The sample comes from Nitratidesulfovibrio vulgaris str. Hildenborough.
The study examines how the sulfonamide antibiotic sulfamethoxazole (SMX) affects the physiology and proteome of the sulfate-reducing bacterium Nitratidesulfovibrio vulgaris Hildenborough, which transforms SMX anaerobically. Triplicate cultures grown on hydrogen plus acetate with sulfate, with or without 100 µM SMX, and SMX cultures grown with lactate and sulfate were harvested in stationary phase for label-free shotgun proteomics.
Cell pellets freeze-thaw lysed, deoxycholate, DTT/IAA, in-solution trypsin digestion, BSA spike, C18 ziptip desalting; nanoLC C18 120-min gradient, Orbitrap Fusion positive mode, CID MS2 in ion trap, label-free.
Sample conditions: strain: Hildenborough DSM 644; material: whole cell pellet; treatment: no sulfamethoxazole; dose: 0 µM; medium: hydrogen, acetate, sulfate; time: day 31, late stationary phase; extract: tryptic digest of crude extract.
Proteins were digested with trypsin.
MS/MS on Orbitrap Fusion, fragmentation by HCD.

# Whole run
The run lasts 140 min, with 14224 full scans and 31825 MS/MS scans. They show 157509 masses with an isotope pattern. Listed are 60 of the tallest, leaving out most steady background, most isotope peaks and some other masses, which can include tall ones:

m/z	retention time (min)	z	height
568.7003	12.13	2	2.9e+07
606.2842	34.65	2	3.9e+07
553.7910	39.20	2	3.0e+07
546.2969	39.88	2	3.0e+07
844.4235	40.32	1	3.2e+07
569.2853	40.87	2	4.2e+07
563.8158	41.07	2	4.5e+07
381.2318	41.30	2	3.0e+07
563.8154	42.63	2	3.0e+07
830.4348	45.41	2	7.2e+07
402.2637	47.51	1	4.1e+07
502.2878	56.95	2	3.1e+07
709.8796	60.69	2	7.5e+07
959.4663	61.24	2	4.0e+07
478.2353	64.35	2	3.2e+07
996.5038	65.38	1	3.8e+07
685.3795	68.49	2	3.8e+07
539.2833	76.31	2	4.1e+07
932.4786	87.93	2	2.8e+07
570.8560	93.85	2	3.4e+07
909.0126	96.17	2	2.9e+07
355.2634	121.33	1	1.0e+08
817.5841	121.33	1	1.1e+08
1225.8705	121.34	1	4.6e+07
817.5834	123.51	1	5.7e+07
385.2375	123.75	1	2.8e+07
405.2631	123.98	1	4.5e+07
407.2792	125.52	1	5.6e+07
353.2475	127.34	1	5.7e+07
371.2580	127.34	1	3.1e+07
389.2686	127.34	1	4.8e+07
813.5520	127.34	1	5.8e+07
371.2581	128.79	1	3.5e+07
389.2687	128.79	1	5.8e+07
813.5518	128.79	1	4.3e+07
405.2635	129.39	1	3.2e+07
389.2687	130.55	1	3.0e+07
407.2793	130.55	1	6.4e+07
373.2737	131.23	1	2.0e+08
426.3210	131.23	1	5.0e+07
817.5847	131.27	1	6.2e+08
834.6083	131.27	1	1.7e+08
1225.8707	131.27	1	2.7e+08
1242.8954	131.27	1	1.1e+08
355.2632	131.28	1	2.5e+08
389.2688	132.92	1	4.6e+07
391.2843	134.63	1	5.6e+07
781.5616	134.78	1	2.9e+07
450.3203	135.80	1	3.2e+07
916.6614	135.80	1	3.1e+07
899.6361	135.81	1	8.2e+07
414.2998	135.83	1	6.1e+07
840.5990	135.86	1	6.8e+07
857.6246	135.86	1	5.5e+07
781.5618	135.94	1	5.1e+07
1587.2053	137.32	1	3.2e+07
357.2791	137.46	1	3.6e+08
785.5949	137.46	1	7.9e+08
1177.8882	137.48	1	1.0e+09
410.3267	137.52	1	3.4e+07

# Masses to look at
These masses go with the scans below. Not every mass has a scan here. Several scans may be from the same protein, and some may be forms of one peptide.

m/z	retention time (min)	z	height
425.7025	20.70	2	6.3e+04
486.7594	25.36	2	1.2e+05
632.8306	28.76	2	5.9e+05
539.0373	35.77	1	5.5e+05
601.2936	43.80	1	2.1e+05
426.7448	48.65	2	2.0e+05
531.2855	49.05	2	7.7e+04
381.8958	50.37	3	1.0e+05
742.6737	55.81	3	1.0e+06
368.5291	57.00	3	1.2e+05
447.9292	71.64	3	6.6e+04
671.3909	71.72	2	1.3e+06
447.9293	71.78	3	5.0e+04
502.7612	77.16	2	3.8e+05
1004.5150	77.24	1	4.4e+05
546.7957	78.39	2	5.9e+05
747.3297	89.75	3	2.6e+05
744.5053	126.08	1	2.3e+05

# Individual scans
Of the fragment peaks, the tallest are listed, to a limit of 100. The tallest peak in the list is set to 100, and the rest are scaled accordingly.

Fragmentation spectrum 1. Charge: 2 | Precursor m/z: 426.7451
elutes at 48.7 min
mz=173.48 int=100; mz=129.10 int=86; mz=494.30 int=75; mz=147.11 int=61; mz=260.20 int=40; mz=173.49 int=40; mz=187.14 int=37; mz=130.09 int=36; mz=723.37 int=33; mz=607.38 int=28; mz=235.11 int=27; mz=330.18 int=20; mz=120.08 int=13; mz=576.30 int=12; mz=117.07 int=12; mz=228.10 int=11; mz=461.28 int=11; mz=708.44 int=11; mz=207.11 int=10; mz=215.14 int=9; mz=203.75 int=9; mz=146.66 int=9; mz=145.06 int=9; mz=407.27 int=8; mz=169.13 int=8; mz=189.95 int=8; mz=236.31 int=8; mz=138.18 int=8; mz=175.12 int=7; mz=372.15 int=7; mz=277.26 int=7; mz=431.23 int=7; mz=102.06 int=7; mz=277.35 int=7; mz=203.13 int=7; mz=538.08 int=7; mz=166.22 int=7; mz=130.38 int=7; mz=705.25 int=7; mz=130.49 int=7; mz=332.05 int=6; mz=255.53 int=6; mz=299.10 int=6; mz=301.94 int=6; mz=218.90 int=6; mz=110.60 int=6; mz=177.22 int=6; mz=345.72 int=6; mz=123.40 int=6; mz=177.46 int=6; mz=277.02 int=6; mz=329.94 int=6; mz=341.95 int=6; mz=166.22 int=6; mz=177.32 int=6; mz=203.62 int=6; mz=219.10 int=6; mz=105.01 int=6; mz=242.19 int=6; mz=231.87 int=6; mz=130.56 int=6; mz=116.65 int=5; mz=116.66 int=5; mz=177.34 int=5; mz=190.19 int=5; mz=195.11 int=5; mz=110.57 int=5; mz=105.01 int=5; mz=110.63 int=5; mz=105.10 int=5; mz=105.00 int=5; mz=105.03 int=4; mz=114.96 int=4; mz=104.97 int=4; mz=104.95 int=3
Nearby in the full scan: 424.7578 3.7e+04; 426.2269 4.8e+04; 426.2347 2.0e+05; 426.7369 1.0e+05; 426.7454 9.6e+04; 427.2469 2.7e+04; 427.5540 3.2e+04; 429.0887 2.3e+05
Proposed peptide: GSTISFLK (confidence 99%)
Source protein: Hypoxanthine phosphoribosyltransferase (hpt, Q72BP6)
Interpreted peaks: a2 (117.07), F immonium (120.08), y1-H2O (129.10), y1-NH3 (130.09), b2 (145.06), y1 (147.11), b3-H2O (228.10), y2-H2O (242.19), y2 (260.20), y6-H2O++ (345.72), y3 (407.27), ISFL internal (461.28), y4 (494.30), y5 (607.38)

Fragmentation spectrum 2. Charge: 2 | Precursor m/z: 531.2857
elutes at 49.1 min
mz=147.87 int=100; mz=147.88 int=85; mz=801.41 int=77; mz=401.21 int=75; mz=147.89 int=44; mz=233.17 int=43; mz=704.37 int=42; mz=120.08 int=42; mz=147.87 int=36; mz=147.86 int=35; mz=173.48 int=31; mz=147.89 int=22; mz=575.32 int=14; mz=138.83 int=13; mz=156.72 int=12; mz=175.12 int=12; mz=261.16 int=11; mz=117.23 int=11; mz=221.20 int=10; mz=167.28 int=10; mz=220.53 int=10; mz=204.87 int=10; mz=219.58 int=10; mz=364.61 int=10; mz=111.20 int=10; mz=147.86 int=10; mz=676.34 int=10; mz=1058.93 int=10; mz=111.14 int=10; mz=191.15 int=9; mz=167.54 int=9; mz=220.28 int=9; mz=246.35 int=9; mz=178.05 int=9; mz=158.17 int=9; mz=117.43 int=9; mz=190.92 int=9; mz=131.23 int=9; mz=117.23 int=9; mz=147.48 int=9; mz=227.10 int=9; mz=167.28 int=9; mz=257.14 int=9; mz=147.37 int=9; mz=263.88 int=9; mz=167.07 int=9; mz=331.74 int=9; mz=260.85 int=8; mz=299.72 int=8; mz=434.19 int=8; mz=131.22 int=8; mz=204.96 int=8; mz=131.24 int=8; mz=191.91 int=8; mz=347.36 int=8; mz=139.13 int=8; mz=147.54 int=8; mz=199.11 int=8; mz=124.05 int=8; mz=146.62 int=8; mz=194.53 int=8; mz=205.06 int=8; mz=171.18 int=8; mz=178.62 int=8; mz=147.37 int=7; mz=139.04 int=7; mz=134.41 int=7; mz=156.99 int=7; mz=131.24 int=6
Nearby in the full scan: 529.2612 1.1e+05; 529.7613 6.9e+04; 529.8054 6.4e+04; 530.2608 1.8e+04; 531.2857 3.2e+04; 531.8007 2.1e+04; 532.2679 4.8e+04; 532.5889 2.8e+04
Proposed peptide: FLPEDIATR (confidence 60%); or something unlisted (confidence 40%)
Source protein: histidine kinase (DVU_0743, Q72E36), if the peptide is right
Interpreted peaks: F immonium (120.08), y1 (175.12), a2 (233.17), b2 (261.16), y7++ (401.21), y5 (575.32), y6 (704.37), y7 (801.41)

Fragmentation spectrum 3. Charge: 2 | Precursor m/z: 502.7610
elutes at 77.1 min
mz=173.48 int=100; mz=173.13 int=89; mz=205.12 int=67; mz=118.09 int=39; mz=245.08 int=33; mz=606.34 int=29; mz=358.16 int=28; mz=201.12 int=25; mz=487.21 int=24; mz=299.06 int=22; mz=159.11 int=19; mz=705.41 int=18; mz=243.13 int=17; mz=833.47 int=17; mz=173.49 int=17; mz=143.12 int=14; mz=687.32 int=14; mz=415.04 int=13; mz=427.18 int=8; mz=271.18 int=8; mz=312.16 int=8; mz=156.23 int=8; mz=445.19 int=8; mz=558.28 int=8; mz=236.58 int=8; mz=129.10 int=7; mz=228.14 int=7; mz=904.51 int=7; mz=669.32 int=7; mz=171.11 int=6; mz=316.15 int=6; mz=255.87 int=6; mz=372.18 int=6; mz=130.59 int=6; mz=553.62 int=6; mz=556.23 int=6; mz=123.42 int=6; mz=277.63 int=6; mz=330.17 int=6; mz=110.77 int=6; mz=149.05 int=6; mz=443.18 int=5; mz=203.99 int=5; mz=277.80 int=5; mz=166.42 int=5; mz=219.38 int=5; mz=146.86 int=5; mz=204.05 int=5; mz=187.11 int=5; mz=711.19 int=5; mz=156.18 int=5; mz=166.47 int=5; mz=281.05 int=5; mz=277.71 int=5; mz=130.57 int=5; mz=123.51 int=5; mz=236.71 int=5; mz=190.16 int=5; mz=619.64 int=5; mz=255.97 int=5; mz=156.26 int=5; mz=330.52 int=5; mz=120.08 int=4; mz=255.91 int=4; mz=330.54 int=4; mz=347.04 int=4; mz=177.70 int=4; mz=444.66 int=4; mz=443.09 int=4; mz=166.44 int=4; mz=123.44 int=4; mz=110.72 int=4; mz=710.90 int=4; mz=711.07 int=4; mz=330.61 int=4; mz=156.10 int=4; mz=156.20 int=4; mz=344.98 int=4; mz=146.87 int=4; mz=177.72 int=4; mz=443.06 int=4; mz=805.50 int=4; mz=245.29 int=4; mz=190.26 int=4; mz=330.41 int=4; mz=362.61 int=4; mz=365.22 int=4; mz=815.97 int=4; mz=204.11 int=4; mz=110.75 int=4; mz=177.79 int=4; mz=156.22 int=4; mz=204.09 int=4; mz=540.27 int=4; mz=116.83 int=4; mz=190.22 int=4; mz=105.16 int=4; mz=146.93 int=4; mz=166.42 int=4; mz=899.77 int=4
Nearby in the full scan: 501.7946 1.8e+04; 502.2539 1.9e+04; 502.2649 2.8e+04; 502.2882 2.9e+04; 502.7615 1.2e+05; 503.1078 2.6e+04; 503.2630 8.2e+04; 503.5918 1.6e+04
Proposed peptide: SIDELELSV (confidence 99%)
Source protein: DNA-directed RNA polymerase subunit alpha (rpoA, Q72CF4)
Interpreted peaks: y1 (118.09), a2 (173.13), y2-H2O (187.11), b2 (201.12), y2 (205.12), ELS-H2O internal (312.16), b3 (316.15), ELS internal (330.17), IDE internal (358.16), ELE internal (372.18), b4-H2O (427.18), b4 (445.19), DELE internal (487.21), b5-H2O (540.27), b5 (558.28), b6-H2O (669.32), b6 (687.32)

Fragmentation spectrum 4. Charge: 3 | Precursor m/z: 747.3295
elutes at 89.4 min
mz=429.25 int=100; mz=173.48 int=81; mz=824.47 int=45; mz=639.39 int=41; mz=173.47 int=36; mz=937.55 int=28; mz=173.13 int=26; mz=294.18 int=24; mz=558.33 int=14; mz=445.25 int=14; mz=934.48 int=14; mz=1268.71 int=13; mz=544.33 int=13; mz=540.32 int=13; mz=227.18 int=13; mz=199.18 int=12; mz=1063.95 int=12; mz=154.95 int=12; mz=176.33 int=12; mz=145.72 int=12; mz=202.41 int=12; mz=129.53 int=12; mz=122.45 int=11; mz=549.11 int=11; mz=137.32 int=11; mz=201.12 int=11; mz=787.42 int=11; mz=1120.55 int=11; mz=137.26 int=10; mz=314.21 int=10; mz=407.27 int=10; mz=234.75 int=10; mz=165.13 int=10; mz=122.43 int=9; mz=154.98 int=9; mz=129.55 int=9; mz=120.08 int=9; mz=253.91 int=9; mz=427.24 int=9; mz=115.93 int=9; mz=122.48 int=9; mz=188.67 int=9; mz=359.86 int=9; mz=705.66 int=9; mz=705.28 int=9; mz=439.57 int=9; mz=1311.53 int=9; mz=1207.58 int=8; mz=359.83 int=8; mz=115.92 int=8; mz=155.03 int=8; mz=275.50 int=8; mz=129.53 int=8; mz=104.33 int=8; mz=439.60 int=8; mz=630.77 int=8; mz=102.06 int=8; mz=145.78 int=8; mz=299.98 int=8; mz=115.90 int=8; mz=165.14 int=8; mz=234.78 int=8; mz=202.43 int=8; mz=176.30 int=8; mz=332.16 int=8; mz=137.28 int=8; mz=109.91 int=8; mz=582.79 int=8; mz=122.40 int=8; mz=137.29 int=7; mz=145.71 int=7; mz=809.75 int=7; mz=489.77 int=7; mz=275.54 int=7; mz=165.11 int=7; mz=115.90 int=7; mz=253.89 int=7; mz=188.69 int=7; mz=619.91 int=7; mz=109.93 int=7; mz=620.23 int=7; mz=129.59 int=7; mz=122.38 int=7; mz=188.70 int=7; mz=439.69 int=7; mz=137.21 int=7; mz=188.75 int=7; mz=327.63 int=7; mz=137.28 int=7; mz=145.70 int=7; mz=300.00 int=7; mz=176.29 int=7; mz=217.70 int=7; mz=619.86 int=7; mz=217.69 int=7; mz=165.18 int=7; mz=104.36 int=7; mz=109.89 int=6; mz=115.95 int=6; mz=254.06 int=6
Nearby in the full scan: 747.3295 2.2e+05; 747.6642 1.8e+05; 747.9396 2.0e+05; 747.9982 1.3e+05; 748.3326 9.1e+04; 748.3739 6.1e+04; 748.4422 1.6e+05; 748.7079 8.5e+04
Proposed peptide: ISGENSN[+0.9840]GSADSGEFNEHLFK (confidence 75%); or ISGEN[+0.9840]SNGSADSGEFNEHLFK (confidence 15%)
Source protein: DNA-directed RNA polymerase subunit alpha (rpoA, Q72CF4)
Interpreted peaks (top candidate): E immonium (102.06), F immonium (120.08), a2 (173.13), b2 (201.12), y2 (294.18), y3 (407.27), y4 (544.33), y6 (787.42), y7 (934.48), y20++ (1063.95), y9 (1120.55), y10 (1207.58)

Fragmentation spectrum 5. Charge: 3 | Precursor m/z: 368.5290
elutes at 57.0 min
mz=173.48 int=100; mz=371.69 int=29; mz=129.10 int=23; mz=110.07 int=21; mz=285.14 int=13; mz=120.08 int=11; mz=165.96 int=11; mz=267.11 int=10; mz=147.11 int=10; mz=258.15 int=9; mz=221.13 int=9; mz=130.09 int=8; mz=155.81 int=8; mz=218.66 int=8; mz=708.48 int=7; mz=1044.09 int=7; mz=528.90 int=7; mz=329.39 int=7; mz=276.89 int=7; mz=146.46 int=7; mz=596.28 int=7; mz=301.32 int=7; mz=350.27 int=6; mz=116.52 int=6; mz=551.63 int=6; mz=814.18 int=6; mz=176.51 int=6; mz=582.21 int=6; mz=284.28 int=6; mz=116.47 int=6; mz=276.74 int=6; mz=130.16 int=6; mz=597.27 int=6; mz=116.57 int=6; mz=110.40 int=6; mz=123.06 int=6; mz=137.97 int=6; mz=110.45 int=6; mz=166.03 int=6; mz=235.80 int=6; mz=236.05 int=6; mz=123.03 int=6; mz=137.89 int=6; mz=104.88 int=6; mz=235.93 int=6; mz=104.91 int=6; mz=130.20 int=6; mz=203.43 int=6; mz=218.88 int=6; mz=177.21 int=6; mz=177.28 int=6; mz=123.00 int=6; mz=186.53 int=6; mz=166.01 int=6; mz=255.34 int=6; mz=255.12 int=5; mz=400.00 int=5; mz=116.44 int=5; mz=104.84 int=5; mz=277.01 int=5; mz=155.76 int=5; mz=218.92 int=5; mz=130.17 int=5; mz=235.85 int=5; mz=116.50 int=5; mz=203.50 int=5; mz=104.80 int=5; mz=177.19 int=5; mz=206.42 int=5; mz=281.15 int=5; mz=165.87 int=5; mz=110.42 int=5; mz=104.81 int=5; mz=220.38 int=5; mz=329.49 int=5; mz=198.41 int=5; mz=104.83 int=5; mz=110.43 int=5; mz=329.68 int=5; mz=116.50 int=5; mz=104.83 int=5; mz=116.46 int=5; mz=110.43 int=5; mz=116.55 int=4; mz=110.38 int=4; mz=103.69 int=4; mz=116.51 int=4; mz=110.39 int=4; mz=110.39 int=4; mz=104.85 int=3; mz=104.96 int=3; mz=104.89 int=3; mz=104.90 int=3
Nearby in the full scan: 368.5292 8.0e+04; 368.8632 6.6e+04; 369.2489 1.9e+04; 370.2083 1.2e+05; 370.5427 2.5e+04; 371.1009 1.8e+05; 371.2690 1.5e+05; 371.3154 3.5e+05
Proposed peptide: no peptide assigned

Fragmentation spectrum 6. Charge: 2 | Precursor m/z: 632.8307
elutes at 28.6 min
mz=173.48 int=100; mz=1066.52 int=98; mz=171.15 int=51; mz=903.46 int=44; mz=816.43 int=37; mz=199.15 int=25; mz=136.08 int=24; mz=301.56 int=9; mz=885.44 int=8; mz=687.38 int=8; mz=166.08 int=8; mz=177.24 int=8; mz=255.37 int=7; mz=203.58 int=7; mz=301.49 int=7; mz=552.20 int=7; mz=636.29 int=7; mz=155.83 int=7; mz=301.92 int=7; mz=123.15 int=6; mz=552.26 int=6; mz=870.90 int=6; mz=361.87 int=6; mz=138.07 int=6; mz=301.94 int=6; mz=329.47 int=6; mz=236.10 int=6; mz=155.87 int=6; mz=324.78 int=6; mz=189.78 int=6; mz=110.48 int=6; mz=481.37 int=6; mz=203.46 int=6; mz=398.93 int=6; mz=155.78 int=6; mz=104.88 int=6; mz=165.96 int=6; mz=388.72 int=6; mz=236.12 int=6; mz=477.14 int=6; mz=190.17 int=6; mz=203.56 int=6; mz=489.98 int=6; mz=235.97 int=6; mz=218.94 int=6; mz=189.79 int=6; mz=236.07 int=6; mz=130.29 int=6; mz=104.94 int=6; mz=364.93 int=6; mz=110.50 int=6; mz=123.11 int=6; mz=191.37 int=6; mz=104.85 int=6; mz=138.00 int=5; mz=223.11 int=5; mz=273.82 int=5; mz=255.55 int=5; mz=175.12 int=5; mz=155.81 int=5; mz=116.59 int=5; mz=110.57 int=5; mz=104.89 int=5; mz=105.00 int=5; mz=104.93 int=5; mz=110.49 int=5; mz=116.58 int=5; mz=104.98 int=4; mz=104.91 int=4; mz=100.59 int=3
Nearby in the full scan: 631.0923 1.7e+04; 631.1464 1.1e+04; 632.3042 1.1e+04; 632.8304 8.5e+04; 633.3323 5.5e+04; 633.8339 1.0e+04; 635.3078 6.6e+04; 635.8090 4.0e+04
Proposed peptide: VVYSEEQIAAR (confidence 99%)
Source protein: Hypoxanthine phosphoribosyltransferase (hpt, Q72BP6)
Interpreted peaks: Y immonium (136.08), a2 (171.15), y1 (175.12), b2 (199.15), y6 (687.38), y7 (816.43), y8-H2O (885.44), y8 (903.46), y9 (1066.52)

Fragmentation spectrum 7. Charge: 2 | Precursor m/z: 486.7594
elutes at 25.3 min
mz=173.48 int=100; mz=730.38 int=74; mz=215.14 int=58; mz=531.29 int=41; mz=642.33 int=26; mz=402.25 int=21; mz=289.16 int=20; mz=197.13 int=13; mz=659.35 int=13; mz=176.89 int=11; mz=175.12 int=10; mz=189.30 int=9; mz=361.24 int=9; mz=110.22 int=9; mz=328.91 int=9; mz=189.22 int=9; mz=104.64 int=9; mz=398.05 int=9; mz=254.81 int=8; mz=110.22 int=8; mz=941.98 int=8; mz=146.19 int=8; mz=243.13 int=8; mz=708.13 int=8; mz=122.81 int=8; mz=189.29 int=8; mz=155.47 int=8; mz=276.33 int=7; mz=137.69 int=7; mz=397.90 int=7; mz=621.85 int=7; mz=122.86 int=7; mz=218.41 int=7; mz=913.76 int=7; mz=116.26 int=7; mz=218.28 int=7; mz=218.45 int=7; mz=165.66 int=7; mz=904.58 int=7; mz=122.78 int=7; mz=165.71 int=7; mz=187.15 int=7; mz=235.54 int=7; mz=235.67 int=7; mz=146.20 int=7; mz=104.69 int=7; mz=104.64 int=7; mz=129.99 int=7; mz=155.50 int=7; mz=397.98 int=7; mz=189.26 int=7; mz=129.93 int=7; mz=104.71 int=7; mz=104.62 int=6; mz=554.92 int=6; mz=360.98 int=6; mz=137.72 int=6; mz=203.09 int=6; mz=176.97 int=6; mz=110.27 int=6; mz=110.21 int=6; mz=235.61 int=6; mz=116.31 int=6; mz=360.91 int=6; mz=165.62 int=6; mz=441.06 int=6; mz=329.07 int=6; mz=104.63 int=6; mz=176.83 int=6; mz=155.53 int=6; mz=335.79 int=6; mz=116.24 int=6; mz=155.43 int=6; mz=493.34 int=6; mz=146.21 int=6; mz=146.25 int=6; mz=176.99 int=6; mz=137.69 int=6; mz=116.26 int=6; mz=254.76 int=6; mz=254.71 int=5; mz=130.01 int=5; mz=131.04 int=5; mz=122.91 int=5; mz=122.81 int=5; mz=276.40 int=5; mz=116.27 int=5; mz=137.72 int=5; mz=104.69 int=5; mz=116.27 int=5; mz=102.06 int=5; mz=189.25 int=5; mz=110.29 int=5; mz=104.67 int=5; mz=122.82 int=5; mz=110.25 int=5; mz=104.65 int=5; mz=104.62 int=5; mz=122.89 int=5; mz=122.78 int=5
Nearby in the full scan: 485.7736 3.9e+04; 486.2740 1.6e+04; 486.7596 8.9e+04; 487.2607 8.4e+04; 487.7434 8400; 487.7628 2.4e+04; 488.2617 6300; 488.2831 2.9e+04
Proposed peptide: ELAQEINR (confidence 99%)
Source protein: Hypoxanthine phosphoribosyltransferase (hpt, Q72BP6)
Interpreted peaks: a1 (102.06), y1 (175.12), a2 (215.14), b2 (243.13), y2 (289.16), y3 (402.25), y4 (531.29), y5-NH3 (642.33), y5 (659.35), y6 (730.38)

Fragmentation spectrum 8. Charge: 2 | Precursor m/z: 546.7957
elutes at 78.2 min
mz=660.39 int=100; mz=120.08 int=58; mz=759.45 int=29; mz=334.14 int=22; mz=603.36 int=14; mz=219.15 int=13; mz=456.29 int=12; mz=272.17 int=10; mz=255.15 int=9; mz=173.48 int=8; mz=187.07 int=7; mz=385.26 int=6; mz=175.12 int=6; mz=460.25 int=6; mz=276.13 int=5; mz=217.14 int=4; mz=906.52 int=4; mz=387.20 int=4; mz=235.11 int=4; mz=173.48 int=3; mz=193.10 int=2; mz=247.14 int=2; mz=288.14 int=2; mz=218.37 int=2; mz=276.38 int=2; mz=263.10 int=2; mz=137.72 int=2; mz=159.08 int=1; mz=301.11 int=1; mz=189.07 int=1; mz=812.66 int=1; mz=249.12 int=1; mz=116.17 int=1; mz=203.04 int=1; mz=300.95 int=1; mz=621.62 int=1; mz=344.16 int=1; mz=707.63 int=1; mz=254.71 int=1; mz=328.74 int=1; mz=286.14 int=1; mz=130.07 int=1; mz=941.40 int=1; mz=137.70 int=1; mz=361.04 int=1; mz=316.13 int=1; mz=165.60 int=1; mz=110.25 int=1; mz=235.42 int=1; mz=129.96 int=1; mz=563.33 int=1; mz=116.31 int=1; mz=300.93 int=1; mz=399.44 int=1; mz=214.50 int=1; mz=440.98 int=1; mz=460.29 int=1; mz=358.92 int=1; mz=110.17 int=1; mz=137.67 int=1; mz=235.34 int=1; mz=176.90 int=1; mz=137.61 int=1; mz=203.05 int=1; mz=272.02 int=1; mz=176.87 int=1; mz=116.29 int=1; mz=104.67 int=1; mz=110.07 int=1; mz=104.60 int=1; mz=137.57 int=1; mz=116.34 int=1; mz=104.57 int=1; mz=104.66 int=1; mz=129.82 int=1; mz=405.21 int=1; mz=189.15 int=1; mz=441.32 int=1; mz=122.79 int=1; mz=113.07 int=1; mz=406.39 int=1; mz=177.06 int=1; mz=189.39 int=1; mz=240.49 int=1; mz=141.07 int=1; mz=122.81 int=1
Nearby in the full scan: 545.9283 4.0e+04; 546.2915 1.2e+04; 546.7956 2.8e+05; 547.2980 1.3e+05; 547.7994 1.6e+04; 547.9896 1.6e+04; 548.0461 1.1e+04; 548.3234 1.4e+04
Proposed peptide: ADFVGFALPR (confidence 99%)
Source protein: Hypoxanthine phosphoribosyltransferase (hpt, Q72BP6)
Interpreted peaks: F immonium (120.08), a2 (159.08), y1 (175.12), b2 (187.07), FV-CO internal (219.15), DF-CO internal (235.11), FV internal (247.14), y2-NH3 (255.15), DF internal (263.10), y2 (272.17), GFA internal (276.13), b3-H2O (316.13), b3 (334.14), y3 (385.26), y4 (456.29), y5 (603.36), y6 (660.39), y7 (759.45), y8 (906.52)

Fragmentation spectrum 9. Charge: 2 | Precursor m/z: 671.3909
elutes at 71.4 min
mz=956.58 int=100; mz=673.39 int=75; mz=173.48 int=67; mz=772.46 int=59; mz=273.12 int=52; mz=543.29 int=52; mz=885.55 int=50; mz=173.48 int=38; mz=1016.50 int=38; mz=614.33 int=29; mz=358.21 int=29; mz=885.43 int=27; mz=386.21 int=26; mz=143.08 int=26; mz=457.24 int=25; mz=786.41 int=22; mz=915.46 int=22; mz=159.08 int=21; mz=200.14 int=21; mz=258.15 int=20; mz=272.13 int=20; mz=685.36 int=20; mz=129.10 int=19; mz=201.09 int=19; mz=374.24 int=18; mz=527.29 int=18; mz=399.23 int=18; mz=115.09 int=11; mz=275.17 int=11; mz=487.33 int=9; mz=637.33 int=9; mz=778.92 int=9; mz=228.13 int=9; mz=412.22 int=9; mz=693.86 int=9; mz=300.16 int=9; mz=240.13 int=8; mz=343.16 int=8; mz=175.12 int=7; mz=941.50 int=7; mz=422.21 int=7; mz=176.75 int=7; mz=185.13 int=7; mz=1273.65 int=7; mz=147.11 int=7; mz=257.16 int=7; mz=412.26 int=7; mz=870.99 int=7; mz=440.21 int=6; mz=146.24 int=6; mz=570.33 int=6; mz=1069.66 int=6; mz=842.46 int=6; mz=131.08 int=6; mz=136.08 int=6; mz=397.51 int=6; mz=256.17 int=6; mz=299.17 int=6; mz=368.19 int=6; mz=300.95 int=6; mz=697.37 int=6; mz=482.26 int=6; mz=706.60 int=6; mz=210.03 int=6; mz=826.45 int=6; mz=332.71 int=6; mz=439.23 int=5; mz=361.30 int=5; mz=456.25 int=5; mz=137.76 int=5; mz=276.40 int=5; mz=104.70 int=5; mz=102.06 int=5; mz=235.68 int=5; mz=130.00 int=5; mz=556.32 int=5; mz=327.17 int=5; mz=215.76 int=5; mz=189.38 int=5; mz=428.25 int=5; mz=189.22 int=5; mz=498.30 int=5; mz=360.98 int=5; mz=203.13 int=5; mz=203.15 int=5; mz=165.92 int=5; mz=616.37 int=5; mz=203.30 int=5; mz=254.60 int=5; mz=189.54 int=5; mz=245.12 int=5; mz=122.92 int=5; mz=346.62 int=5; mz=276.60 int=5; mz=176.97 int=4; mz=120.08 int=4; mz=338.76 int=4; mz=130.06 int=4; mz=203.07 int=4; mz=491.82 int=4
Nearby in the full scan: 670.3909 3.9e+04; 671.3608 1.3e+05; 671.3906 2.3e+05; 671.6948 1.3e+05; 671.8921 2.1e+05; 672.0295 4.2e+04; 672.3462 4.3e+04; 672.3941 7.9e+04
Proposed peptide: SANIALVGELVQK (confidence 99%)
Source protein: DNA-directed RNA polymerase subunit alpha (rpoA, Q72CF4)
Interpreted peaks: E immonium (102.06), y1-H2O (129.10), a2 (131.08), y1 (147.11), b2 (159.08), a3 (245.12), y2-H2O (257.16), y2-NH3 (258.15), b3 (273.12), y2 (275.17), ANI internal (299.17), GEL internal (300.16), a4 (358.21), b4-H2O (368.19), y3 (374.24), b4 (386.21), LVGE internal (399.23), NIAL internal (412.26), b5-H2O (439.23), b5-NH3 (440.21), b5 (457.24), y4 (487.33), b6 (570.33), y5 (616.37), y6 (673.39), y7 (772.46), y8 (885.55), y9 (956.58), y10 (1069.66)
Likely also present: AAEALAVLEKTETAAPEAAR/3 at m/z 671.36, with b2 (143.08), y1 (175.12), b3 (272.13), b4 (343.16), b5 (456.25), b6 (527.29), y5 (543.29), y6 (614.33), y7 (685.36), y8 (786.41), y9 (915.46), y10 (1016.50), y12 (1273.65)

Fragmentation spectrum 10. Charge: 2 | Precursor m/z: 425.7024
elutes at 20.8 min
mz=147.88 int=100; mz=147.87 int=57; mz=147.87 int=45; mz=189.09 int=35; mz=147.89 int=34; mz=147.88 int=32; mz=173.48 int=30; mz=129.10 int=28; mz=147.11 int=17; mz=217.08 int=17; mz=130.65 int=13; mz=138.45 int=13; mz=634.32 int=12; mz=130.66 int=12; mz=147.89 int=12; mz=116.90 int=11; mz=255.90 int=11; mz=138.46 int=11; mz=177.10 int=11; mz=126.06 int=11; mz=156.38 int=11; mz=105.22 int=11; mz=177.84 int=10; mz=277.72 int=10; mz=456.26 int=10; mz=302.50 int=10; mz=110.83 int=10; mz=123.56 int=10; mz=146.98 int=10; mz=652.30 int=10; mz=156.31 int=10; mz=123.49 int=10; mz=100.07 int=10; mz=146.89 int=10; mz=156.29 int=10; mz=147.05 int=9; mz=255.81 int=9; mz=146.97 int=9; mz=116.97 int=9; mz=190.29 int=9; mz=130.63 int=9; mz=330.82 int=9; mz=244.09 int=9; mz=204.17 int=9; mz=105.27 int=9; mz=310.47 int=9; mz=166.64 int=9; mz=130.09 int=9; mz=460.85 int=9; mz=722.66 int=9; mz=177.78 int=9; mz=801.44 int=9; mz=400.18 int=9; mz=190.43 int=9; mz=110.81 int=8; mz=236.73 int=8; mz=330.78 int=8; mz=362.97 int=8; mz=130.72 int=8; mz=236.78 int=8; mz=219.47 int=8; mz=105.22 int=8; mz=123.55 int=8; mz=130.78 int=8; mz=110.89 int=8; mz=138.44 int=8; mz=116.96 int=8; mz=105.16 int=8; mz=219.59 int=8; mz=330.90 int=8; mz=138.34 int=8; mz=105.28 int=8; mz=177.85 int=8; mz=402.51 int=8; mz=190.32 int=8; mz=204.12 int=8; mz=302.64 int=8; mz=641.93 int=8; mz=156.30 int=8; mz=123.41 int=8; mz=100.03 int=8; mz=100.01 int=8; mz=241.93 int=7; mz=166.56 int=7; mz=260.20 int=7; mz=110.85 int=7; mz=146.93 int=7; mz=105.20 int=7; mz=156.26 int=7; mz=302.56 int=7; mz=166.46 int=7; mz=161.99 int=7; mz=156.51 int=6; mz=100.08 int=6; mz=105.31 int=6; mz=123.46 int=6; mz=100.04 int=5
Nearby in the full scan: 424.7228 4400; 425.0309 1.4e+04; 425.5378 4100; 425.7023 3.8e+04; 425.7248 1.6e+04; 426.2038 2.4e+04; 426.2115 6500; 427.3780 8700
Proposed peptide: SENEMLK (confidence 75%); or something unlisted (confidence 25%)
Source protein: DNA-directed RNA polymerase subunit alpha (rpoA, Q72CF4), if the peptide is right
Interpreted peaks: y1-H2O (129.10), y1-NH3 (130.09), y1 (147.11), a2 (189.09), b2 (217.08), y2 (260.20), y5 (634.32)

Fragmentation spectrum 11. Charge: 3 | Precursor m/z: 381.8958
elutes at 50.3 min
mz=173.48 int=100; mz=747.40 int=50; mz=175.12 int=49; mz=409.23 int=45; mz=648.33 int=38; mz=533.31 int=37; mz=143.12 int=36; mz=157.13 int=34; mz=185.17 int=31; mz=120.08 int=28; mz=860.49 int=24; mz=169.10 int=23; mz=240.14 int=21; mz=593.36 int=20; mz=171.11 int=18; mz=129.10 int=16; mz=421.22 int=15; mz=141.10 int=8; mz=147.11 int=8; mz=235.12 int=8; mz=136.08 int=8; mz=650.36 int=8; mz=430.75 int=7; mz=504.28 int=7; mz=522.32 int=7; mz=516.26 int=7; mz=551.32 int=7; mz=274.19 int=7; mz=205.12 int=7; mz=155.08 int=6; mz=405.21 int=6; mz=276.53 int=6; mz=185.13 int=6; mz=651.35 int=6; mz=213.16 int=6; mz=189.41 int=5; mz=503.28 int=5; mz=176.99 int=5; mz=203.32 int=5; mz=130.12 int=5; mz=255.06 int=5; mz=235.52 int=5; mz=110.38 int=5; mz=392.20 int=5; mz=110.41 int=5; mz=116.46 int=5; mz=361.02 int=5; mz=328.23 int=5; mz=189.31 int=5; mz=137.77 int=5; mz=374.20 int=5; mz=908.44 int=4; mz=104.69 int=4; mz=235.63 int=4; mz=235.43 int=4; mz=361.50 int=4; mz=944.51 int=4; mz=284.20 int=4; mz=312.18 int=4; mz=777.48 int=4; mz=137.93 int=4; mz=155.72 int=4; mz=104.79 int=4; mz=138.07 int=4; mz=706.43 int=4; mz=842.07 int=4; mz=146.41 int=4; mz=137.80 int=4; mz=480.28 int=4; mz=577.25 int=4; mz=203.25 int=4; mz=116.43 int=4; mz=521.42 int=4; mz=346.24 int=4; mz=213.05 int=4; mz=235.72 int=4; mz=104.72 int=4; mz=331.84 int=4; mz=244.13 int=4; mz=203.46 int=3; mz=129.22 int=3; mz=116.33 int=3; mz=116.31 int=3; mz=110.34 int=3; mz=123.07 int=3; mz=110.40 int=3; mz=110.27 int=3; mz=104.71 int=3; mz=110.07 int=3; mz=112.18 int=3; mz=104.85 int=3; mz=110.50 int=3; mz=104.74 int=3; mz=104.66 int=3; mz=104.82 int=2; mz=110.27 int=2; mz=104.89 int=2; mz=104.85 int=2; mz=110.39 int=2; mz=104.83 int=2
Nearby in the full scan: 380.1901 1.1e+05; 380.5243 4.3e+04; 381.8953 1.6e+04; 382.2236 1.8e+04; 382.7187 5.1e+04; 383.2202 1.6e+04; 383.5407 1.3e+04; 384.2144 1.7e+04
Proposed peptide: LAVLVDKTER (confidence 99%)
Source protein: Hypoxanthine phosphoribosyltransferase (hpt, Q72BP6)
Interpreted peaks: a2 (157.13), y1 (175.12), b2 (185.13), b3 (284.20), y6++ (374.20), y3 (405.21), y7++ (430.75), y8++ (480.28), y4 (533.31), y5 (648.33), y6 (747.40), y7 (860.49)

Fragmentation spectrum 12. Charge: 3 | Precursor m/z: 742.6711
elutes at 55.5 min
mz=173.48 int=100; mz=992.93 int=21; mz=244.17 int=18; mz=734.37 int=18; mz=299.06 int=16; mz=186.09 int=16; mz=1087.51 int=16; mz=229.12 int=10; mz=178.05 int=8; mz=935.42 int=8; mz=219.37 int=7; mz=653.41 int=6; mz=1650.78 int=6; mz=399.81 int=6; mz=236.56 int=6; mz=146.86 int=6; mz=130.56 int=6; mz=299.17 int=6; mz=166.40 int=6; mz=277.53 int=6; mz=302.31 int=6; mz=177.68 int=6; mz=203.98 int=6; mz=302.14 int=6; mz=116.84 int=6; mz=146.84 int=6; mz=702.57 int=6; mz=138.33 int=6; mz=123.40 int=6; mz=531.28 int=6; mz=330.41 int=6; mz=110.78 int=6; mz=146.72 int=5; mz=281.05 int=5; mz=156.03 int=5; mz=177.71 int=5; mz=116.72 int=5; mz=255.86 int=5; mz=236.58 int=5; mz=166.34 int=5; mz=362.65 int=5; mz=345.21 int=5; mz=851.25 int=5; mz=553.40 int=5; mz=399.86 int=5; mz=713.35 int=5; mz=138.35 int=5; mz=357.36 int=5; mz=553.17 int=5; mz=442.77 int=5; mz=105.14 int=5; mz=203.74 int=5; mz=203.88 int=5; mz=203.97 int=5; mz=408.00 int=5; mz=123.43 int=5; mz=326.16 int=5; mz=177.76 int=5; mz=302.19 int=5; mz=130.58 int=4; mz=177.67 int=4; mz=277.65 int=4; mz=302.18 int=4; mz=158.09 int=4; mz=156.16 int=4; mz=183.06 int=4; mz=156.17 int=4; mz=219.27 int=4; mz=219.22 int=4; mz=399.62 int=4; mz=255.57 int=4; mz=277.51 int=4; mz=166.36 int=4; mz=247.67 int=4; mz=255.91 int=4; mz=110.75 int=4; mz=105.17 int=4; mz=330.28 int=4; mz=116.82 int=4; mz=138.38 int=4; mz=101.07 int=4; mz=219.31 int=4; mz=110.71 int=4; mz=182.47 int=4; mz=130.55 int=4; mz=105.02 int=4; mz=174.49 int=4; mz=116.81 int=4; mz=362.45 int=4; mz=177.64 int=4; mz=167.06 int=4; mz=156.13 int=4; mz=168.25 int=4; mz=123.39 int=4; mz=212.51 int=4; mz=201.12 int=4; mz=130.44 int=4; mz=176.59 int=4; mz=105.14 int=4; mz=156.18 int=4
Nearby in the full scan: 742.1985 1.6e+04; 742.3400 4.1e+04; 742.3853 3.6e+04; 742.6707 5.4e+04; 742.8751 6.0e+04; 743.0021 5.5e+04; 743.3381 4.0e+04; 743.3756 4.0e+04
Proposed peptide: unidentified

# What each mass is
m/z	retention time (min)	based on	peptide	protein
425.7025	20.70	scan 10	SENEMLK (uncertain)	rpoA, if the peptide is right
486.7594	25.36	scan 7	ELAQEINR	hpt
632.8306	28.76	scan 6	VVYSEEQIAAR	hpt
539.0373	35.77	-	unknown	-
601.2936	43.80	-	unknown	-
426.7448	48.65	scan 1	GSTISFLK	hpt
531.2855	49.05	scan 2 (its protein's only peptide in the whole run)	FLPEDIATR (uncertain)	histidine kinase (Q72E36), if the peptide is right (rests on one peptide)
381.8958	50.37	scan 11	LAVLVDKTER	hpt
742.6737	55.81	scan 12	unknown	-
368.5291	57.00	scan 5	unknown	-
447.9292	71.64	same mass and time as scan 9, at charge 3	SANIALVGELVQK	rpoA
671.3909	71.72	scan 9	SANIALVGELVQK	rpoA
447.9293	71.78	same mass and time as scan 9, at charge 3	SANIALVGELVQK	rpoA
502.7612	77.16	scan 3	SIDELELSV	rpoA
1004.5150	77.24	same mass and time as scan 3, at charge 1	SIDELELSV	rpoA
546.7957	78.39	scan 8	ADFVGFALPR	hpt
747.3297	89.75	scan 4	ISGENSN[+0.9840]GSADSGEFNEHLFK (uncertain)	rpoA
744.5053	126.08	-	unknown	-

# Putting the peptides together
- Scans 1, 6, 7, 8 and 11: 5 peptides of Hypoxanthine phosphoribosyltransferase (hpt, Q72BP6). These scans cover residues 8-18, 21-28, 76-83, 124-133 and 140-149 of its 176 residues.
- Scans 3, 4 and 9: 3 peptides of DNA-directed RNA polymerase subunit alpha (rpoA, Q72CF4). These scans cover residues 246-275 and 283-295 of its 347 residues. Scan 10 may belong here too.